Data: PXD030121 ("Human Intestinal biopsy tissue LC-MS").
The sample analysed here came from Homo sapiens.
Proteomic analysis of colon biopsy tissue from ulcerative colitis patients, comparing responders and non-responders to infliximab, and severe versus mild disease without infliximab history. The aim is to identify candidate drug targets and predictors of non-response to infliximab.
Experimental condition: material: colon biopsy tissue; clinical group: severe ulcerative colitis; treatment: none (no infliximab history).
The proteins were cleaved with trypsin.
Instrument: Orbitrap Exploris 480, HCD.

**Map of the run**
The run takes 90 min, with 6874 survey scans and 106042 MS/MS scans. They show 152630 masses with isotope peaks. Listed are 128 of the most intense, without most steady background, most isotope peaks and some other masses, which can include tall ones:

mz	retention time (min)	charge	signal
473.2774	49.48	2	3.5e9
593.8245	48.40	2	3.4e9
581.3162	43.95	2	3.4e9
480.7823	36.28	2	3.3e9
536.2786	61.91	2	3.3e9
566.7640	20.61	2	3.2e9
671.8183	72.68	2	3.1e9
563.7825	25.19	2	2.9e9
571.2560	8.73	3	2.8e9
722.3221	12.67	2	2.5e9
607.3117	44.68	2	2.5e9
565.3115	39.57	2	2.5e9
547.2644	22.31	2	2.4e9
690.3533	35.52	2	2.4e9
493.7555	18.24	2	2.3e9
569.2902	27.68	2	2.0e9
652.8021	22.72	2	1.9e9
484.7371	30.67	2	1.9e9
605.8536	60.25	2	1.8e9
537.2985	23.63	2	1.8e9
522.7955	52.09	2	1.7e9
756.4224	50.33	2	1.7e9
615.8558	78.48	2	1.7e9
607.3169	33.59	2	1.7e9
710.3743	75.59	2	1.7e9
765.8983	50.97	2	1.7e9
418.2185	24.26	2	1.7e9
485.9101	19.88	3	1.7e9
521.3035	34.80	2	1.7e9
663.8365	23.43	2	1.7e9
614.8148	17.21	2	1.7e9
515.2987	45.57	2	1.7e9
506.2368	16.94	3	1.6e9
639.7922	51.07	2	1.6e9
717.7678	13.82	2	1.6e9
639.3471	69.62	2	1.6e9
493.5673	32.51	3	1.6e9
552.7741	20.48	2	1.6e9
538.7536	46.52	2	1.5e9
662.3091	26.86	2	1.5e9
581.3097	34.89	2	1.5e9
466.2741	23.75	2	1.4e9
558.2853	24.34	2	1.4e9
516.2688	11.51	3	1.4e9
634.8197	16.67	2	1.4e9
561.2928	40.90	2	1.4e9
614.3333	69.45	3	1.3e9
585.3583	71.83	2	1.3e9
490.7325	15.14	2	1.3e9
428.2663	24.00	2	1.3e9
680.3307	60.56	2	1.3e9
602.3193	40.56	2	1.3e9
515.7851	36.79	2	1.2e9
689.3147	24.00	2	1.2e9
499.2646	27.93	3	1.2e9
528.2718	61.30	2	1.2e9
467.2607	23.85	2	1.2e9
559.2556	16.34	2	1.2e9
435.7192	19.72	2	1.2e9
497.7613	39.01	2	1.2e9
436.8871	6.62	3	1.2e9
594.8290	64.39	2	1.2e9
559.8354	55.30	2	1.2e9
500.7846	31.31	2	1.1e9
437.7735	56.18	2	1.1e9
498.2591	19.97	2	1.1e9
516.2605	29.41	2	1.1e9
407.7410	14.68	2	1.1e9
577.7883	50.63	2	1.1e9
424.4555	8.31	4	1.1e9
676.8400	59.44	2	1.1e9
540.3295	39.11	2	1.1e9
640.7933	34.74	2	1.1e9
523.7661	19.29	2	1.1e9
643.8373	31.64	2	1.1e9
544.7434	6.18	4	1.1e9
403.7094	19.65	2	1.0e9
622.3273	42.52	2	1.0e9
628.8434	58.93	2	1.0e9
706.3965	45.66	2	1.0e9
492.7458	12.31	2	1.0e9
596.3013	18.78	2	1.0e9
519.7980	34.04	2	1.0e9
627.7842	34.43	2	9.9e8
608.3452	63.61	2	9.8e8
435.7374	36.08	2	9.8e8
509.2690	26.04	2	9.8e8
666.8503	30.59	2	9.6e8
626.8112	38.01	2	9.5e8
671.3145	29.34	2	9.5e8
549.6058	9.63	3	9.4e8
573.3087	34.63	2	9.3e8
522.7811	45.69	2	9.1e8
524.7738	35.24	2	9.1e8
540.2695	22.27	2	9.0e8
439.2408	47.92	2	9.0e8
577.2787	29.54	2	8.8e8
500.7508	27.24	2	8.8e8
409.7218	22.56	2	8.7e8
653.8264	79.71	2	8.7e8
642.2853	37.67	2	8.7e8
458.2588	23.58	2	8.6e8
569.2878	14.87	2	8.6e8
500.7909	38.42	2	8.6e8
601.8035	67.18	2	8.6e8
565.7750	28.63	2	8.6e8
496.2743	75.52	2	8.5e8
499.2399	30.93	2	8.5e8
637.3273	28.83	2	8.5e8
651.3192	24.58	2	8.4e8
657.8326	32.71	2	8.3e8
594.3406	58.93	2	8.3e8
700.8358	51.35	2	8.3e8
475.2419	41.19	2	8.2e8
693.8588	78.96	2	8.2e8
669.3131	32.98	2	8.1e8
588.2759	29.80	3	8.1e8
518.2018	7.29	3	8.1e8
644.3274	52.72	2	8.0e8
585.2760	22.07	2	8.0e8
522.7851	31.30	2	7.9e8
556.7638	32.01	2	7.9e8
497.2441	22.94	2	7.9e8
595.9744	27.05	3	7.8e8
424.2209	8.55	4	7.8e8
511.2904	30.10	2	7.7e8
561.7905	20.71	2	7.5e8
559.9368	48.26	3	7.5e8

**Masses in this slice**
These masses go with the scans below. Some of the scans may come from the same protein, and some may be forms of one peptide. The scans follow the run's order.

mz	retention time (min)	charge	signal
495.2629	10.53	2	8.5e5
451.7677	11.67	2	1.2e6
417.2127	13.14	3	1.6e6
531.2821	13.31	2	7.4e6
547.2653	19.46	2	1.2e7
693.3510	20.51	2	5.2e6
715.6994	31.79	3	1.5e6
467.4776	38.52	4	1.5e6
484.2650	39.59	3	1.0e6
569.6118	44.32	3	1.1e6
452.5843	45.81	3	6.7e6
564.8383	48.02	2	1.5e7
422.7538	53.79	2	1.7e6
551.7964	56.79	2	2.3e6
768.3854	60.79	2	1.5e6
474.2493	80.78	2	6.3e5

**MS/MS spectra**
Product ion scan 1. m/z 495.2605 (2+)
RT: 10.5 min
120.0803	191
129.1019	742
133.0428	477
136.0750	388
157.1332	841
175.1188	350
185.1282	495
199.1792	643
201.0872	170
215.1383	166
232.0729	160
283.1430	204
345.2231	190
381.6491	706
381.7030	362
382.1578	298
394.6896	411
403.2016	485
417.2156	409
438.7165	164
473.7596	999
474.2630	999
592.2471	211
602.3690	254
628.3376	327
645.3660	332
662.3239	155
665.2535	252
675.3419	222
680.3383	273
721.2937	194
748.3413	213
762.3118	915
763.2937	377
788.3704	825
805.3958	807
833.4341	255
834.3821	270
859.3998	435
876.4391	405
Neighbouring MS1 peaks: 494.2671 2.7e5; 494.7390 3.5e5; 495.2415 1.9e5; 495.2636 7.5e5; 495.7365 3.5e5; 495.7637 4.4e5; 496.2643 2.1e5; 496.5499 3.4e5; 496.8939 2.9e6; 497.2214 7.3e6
Matches:
1) LAC(+57.02)K(+43.01)EAVR, 90%
From: T-complex protein 1 subunit alpha (TCP1, P17987)
Peak identities:
mz,ion
175.1188,y1
345.2231,y3
474.2630,y4
645.3660,y5
805.3958,y6
403.2016,y6 2+
876.4391,y7
438.7165,y7 2+
185.1282,b2
628.3376,y5-NH3
788.3704,y6-NH3
394.6896,y6-NH3 2+
859.3998,y7-NH3
157.1332,a2
201.0872,int(EA)
232.0729,int(AC(+57.02))
133.0428,C(cam) immonium

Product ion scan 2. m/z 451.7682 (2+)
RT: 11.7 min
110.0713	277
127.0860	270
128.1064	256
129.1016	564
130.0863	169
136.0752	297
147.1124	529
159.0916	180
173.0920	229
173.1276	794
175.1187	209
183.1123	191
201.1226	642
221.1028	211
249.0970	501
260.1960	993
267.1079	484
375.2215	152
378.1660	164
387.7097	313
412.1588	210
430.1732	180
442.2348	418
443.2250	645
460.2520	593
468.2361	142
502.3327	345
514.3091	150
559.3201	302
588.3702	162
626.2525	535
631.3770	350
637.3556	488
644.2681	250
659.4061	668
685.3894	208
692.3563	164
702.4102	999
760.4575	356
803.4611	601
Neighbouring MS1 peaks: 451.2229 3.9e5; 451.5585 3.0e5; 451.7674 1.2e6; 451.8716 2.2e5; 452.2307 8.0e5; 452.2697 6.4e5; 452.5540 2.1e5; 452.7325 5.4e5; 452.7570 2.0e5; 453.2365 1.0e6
Matches:
1) VTAEAK(+43.01)IK, 90%
From: Myosin-11 (MYH11, P35749) (or a close relative)
Peak identities:
mz,ion
147.1124,y1
260.1960,y2
502.3327,y4
631.3770,y5
702.4102,y6
803.4611,y7
201.1226,b2
129.1016,y1-H2O
130.0863,y1-NH3
685.3894,y6-NH3
183.1123,b2-H2O
173.1276,a2
443.2250,int(AEAK(+43.01))

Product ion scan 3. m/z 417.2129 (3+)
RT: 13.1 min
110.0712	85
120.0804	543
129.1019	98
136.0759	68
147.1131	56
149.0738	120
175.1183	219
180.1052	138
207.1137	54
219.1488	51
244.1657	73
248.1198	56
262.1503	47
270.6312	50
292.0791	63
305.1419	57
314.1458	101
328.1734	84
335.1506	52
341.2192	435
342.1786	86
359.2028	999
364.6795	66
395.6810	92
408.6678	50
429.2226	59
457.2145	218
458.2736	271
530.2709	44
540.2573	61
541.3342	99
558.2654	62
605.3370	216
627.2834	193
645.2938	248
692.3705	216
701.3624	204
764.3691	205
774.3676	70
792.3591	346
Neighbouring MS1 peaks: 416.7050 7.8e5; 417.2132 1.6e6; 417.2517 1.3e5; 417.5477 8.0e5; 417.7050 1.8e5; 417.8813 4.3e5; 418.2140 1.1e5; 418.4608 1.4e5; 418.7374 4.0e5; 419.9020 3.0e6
Matches:
1) RGNETSFVPSR, 99%
From: Myosin-11 (MYH11, P35749)
Peak identities:
mz,ion
175.1183,y1
262.1503,y2
359.2028,y3
180.1052,y3 2+
458.2736,y4
605.3370,y5
692.3705,y6
328.1734,b3
457.2145,b4
558.2654,b5
645.2938,b6
792.3591,b7
342.1786,y3-NH3
270.6312,b5-H2O 2+
627.2834,b6-H2O
314.1458,b6-H2O 2+
429.2226,a4
530.2709,a5
764.3691,a7
120.0804,F immonium

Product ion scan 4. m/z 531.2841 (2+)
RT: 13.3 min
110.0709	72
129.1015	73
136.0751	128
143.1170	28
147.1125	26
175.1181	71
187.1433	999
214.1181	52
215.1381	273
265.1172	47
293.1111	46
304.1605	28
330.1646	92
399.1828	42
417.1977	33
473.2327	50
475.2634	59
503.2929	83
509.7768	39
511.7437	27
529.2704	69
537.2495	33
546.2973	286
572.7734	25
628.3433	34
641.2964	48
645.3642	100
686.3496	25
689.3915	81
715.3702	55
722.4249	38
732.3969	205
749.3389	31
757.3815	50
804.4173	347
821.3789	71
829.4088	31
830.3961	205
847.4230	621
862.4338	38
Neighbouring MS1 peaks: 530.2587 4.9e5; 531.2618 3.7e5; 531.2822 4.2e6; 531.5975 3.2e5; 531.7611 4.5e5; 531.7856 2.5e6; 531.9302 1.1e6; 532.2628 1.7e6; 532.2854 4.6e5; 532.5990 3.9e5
Matches:
1) TLDSVAK(+43.01)ER, 90%
From: Prelamin-A/C (LMNA, P02545)
Peak identities:
mz,ion
175.1181,y1
304.1605,y2
475.2634,y3
546.2973,y4
645.3642,y5
732.3969,y6
847.4230,y7
215.1381,b2
330.1646,b3
417.1977,b4
529.2704,y4-NH3
628.3433,y5-NH3
715.3702,y6-NH3
829.4088,y7-H2O
830.3961,y7-NH3
399.1828,b4-H2O
187.1433,a2

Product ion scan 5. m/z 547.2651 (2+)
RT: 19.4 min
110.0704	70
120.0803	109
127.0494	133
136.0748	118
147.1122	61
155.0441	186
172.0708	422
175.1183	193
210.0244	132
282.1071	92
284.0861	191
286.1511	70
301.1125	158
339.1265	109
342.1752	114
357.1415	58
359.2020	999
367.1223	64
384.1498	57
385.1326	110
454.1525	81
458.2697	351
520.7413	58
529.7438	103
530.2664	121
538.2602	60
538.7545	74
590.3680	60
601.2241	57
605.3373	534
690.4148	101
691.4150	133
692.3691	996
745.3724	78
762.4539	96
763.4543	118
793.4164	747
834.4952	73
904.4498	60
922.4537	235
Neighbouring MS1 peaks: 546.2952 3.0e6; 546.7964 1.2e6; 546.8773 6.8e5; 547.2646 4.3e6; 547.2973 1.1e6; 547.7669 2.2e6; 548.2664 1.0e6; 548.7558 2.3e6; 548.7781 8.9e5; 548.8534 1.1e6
Against scan 3, the neutral mass is about 156.10 Da lighter. The peaks in common include that scan's y1, y3, y4, y5 and y6. Shifted by that mass: scan 3's b3 to 172.0708 (b2 here), b4 to 301.1125 (b3 here).
Matches:
1) GNETSFVPSR, 99%
From: Myosin-11 (MYH11, P35749)
Peak identities:
mz,ion
175.1183,y1
359.2020,y3
458.2697,y4
605.3373,y5
692.3691,y6
793.4164,y7
922.4537,y8
172.0708,b2
301.1125,b3
342.1752,y3-NH3
904.4498,y8-H2O
155.0441,b2-NH3
284.0861,b3-NH3
384.1498,b4-H2O
385.1326,b4-NH3
538.2602,p-H2O 2+
538.7545,p-NH3 2+
120.0803,F immonium

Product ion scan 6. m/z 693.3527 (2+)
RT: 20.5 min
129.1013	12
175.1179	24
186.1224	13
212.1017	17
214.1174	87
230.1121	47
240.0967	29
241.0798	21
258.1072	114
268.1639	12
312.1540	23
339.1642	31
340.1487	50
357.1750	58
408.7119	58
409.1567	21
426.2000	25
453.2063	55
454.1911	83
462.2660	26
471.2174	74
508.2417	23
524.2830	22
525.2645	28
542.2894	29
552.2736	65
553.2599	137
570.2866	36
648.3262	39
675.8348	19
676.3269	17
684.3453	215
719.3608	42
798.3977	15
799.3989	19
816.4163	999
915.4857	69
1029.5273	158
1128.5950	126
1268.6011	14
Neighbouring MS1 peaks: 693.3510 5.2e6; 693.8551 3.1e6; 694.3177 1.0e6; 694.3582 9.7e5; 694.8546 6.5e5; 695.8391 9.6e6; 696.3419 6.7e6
Matches:
1) QEVNVPAGETSVR, 99%
From: Collagen alpha-1(VII) chain (COL7A1, Q02388)
Peak identities:
mz,ion
175.1179,y1
462.2660,y4
648.3262,y6
719.3608,y7
816.4163,y8
408.7119,y8 2+
915.4857,y9
1029.5273,y10
1128.5950,y11
258.1072,b2
357.1750,b3
471.2174,b4
570.2866,b5
240.0967,b2-H2O
241.0798,b2-NH3
339.1642,b3-H2O
340.1487,b3-NH3
453.2063,b4-H2O
454.1911,b4-NH3
552.2736,b5-H2O
553.2599,b5-NH3
230.1121,a2
542.2894,a5
684.3453,p-H2O 2+
186.1224,int(VN-CO)
214.1174,int(VN)
268.1639,int(VPA)

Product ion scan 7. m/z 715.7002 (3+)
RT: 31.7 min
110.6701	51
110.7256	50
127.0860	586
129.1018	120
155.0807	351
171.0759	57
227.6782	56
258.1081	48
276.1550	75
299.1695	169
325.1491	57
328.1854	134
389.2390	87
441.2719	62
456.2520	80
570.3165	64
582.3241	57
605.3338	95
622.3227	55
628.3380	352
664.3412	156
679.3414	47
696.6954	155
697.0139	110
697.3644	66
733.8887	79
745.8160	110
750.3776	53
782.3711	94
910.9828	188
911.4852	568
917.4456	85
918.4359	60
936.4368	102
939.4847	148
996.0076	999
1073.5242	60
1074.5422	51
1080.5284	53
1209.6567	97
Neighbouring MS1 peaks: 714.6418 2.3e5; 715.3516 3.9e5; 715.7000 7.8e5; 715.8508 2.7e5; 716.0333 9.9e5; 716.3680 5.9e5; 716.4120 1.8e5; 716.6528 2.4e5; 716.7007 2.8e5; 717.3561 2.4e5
Matches:
1) GPP(+15.99)GPSGLAGEP(+15.99)GKP(+15.99)GIP(+15.99)GLP(+15.99)GR, 40%
From: Collagen alpha-1(VII) chain (COL7A1, Q02388), if the peptide is right
Peak identities:
mz,ion
628.3380,y6
911.4852,y9
456.2520,y9 2+
1209.6567,y12
605.3338,y12 2+
733.8887,y15 2+
910.9828,y19 2+
939.4847,y20 2+
996.0076,y21 2+
664.3412,y21 3+
696.6954,y22 3+
155.0807,b2
325.1491,b4
679.3414,b8
750.3776,b9
936.4368,b11
918.4359,b11-H2O
127.0860,a2
171.0759,int(P(+15.99)G)
258.1081,int(AGE)
299.1695,int(P(+15.99)GK)
582.3241,int(P(+15.99)GKP(+15.99)GI)

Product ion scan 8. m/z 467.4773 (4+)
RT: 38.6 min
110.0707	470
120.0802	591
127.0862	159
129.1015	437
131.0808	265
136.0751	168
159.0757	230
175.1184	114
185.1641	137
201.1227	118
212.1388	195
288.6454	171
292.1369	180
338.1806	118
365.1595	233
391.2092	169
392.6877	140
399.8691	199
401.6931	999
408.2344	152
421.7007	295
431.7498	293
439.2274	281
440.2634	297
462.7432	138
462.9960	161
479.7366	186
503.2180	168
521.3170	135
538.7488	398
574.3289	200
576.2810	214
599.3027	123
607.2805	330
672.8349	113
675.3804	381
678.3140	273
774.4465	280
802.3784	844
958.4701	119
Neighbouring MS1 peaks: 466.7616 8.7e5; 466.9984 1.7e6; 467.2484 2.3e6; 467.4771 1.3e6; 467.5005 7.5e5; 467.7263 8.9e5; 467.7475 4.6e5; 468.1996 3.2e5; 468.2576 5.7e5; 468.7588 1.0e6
Matches:
1) HEMPPHIYAIADT(-18.01)AYR, 20%
2) HEMPPHIYAIAD(-18.01)TAYR, 15%
Same sequence; the site is what is uncertain.
From: Myosin-11 (MYH11, P35749), if the peptide is right
Peak identities, taking the likeliest candidate:
mz,ion
175.1184,y1
338.1806,y2
607.2805,y5
678.3140,y6
365.1595,b6 2+
421.7007,b7 2+
538.7488,b9 2+
391.2092,y3-H2O
110.0707,H immonium
136.0751,Y immonium

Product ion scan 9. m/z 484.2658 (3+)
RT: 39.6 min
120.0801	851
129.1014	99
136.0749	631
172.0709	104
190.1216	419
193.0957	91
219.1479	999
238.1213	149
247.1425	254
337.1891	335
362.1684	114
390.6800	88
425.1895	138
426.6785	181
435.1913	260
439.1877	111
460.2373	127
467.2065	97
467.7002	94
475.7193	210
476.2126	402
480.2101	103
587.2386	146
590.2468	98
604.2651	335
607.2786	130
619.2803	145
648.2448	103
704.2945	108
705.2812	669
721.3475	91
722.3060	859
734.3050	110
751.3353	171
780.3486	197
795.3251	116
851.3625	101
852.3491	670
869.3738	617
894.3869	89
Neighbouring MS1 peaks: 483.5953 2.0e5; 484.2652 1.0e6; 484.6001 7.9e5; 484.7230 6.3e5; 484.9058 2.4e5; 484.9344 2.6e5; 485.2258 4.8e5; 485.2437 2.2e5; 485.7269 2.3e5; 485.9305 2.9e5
Matches:
1) IDDLIKLHPESK(+43.01), 25%
2) IDDLIK(+43.01)LHPESK, 15%
Same sequence; the site is what is uncertain.
From: T-complex protein 1 subunit alpha (TCP1, P17987), if the peptide is right
Peak identities, taking the likeliest candidate:
mz,ion
190.1216,y1

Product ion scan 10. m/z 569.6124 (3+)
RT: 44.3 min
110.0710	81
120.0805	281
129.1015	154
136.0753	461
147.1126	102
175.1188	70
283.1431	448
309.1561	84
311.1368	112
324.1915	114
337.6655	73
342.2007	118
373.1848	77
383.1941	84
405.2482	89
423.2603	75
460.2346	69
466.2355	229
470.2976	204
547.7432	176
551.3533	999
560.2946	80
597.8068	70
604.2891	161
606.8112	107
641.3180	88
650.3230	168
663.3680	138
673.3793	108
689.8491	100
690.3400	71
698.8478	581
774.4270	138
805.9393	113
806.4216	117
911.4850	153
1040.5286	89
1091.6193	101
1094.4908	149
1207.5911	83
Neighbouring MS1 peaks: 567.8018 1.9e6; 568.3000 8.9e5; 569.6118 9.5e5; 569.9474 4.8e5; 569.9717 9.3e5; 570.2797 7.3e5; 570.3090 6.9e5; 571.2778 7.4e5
Matches:
1) YFPSTAEHTLQWAR, 99%
From: Ubiquitin-like modifier-activating enzyme 7 (UBA7, P41226)
Peak identities:
mz,ion
175.1188,y1
560.2946,y4
673.3793,y5
774.4270,y6
911.4850,y7
1040.5286,y8
606.8112,y10 2+
650.3230,y11 2+
698.8478,y12 2+
466.2355,y12 3+
311.1368,b2
597.8068,y10-H2O 2+
641.3180,y11-H2O 2+
689.8491,y12-H2O 2+
690.3400,y12-NH3 2+
283.1431,a2
110.0710,H immonium
120.0805,F immonium
136.0753,Y immonium

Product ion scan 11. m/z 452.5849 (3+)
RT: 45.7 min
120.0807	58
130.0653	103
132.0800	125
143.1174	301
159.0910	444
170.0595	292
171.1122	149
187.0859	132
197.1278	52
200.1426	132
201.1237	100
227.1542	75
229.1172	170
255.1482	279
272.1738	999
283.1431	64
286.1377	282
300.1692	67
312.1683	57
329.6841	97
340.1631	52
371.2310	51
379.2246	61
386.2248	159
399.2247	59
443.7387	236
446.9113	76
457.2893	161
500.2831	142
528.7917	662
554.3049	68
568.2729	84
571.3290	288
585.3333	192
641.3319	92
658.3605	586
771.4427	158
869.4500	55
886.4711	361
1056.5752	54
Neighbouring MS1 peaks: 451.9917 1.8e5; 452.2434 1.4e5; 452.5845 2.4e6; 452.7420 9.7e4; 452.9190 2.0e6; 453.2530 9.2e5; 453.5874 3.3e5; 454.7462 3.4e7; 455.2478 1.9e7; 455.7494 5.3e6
Matches:
1) WIGLDLSNGKPR, 99%
From: T-complex protein 1 subunit alpha (TCP1, P17987)
Peak identities:
mz,ion
272.1738,y2
457.2893,y4
571.3290,y5
658.3605,y6
329.6841,y6 2+
771.4427,y7
386.2248,y7 2+
886.4711,y8
443.7387,y8 2+
500.2831,y9 2+
1056.5752,y10
528.7917,y10 2+
585.3333,y11 2+
300.1692,b2
554.3049,y5-NH3
641.3319,y6-NH3
869.4500,y8-NH3
446.9113,p-NH3 3+
143.1174,int(IG-CO)
171.1122,int(IG)
201.1237,int(LS)
229.1172,int(LD)
286.1377,int(GLD)
399.2247,int(IGLD)
159.0910,W immonium

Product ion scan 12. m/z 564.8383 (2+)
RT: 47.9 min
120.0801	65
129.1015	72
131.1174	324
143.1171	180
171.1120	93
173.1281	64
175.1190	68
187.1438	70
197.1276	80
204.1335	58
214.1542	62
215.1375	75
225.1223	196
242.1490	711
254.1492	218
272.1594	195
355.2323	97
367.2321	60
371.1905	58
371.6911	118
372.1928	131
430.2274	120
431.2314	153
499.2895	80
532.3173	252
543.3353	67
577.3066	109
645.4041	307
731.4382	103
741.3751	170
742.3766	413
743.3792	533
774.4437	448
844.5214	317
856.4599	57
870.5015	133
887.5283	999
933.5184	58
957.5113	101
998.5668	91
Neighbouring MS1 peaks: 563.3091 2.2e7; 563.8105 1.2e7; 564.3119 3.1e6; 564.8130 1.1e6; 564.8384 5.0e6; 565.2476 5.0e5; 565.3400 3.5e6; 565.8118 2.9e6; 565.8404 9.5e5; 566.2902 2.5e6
Matches:
1) LQLELSK(+43.01)VR, 90%
From: Prelamin-A/C (LMNA, P02545)
Peak identities:
mz,ion
175.1190,y1
532.3173,y4
645.4041,y5
774.4437,y6
887.5283,y7
242.1490,b2
355.2323,b3
870.5015,y7-NH3
998.5668,y8-NH3
499.2895,y8-H2O 2+
225.1223,b2-NH3
214.1542,a2
371.1905,int(QLE)

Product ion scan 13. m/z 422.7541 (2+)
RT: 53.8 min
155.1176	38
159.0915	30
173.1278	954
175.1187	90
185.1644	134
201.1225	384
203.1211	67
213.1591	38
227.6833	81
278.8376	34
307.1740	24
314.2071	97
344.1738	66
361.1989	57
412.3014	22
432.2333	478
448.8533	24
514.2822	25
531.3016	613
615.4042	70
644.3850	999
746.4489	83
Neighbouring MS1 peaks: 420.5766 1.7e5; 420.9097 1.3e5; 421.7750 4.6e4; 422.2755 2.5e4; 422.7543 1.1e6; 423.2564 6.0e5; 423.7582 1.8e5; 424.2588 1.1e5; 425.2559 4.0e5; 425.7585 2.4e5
Matches:
1) SLLVAWR, 99%
From: Collagen alpha-1(VII) chain (COL7A1, Q02388)
Peak identities:
mz,ion
175.1187,y1
361.1989,y2
432.2333,y3
531.3016,y4
644.3850,y5
201.1225,b2
314.2071,b3
344.1738,y2-NH3
173.1278,a2
185.1644,int(LV-CO)
213.1591,int(LV)
159.0915,W immonium

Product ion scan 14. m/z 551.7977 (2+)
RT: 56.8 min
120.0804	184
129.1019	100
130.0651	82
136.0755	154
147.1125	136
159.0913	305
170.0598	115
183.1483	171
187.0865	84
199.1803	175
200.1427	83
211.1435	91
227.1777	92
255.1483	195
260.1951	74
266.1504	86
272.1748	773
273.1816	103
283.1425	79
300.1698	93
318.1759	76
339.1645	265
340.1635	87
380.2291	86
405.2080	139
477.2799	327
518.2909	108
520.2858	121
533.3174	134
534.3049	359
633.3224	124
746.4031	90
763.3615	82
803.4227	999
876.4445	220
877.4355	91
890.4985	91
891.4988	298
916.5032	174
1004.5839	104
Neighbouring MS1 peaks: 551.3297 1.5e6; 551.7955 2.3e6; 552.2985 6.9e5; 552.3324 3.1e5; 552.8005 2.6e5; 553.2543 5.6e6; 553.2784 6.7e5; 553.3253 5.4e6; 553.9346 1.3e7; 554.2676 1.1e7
Compared with scan 11, this peptide measures about 253.15 Da lighter. Recurring here: that scan's b2. Moved by the same mass: scan 11's y5 to 318.1759 (y3 here), y6 to 405.2080 (y4 here), y7 to 518.2909 (y5 here), y8 to 633.3224 (y6 here), y10 to 803.4227 (y8 here).
Matches:
1) WIGLDLSNGK, 99%
From: T-complex protein 1 subunit alpha (TCP1, P17987)
Peak identities:
mz,ion
147.1125,y1
318.1759,y3
405.2080,y4
518.2909,y5
633.3224,y6
746.4031,y7
803.4227,y8
916.5032,y9
300.1698,b2
129.1019,y1-H2O
272.1748,a2
159.0913,W immonium

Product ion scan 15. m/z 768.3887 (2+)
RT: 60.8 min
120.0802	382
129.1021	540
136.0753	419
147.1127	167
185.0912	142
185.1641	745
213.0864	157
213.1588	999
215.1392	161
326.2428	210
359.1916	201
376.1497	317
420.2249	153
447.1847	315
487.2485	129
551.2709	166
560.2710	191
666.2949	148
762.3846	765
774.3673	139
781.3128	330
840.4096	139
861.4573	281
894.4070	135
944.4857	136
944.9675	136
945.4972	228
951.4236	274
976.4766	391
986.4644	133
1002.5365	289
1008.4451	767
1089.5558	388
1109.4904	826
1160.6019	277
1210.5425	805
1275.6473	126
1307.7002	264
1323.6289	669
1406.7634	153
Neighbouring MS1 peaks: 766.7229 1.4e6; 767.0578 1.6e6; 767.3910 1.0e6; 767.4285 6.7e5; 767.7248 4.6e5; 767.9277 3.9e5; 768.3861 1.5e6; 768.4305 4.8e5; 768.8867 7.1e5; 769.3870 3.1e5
Matches:
1) VILTTGGIDDMC(+57.02)LK, 99%
From: T-complex protein 1 subunit alpha (TCP1, P17987)
Peak identities:
mz,ion
147.1127,y1
420.2249,y3
551.2709,y4
666.2949,y5
781.3128,y6
894.4070,y7
951.4236,y8
1008.4451,y9
1109.4904,y10
1210.5425,y11
1323.6289,y12
213.1588,b2
326.2428,b3
129.1021,y1-H2O
185.1641,a2
215.1392,int(LT)

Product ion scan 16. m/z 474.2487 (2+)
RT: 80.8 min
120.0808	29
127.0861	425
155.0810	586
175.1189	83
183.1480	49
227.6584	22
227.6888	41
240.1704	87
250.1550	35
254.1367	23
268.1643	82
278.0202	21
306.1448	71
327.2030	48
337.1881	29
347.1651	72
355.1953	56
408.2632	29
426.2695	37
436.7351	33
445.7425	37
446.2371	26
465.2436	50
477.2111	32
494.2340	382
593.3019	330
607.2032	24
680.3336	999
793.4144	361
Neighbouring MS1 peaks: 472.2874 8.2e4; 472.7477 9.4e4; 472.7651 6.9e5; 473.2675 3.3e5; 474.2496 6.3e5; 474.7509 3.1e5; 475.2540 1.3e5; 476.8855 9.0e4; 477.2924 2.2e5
Matches:
1) GPLSVFGDR, 99%
From: T-complex protein 1 subunit alpha (TCP1, P17987)
Peak identities:
mz,ion
175.1189,y1
347.1651,y3
494.2340,y4
593.3019,y5
680.3336,y6
793.4144,y7
445.7425,y8 2+
155.0810,b2
268.1643,b3
355.1953,b4
477.2111,y4-NH3
436.7351,y8-H2O 2+
250.1550,b3-H2O
337.1881,b4-H2O
127.0861,a2
240.1704,a3
327.2030,a4
465.2436,p-H2O 2+
120.0808,F immonium

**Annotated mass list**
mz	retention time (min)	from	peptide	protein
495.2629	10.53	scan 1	LAC(+57.02)K(+43.01)EAVR	TCP1
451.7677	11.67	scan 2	VTAEAK(+43.01)IK	MYH11 (or a close relative)
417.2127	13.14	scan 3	RGNETSFVPSR	MYH11
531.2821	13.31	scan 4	TLDSVAK(+43.01)ER	LMNA
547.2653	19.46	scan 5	GNETSFVPSR	MYH11
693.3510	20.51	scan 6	QEVNVPAGETSVR	COL7A1
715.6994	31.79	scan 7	GPP(+15.99)GPSGLAGEP(+15.99)GKP(+15.99)GIP(+15.99)GLP(+15.99)GR (only a guess)	COL7A1, if the peptide is right
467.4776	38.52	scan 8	HEMPPHIYAIADT(-18.01)AYR (only a guess)	MYH11, if the peptide is right
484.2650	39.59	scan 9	IDDLIKLHPESK(+43.01) (only a guess)	TCP1, if the peptide is right
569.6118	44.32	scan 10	YFPSTAEHTLQWAR	UBA7
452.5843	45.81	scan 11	WIGLDLSNGKPR	TCP1
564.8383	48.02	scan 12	LQLELSK(+43.01)VR	LMNA
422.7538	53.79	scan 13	SLLVAWR	COL7A1
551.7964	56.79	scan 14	WIGLDLSNGK	TCP1
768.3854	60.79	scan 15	VILTTGGIDDMC(+57.02)LK	TCP1
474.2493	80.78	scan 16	GPLSVFGDR	TCP1

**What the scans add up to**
- Scans 1, 11, 14, 15 and 16: 5 peptides of T-complex protein 1 subunit alpha (TCP1, P17987). These scans cover residues 3-11, 123-130, 285-298 and 485-496 of its 556 residues. Scan 9 may belong here too.
- Scans 2, 3 and 5: 3 peptides of Myosin-11 (MYH11, P35749). These scans cover residues 974-981 and 1930-1940 of its 1972 residues. 1 of the peptides could also come from a close relative. Scan 8 may belong here too.
- Scans 4 and 12: 2 peptides of Prelamin-A/C (LMNA, P02545). These scans cover residues 91-99 and 102-110 of its 664 residues.
- Scans 6 and 13: 2 peptides of Collagen alpha-1(VII) chain (COL7A1, Q02388). These scans cover residues 281-293 and 342-348 of its 2944 residues. Scan 7 may belong here too.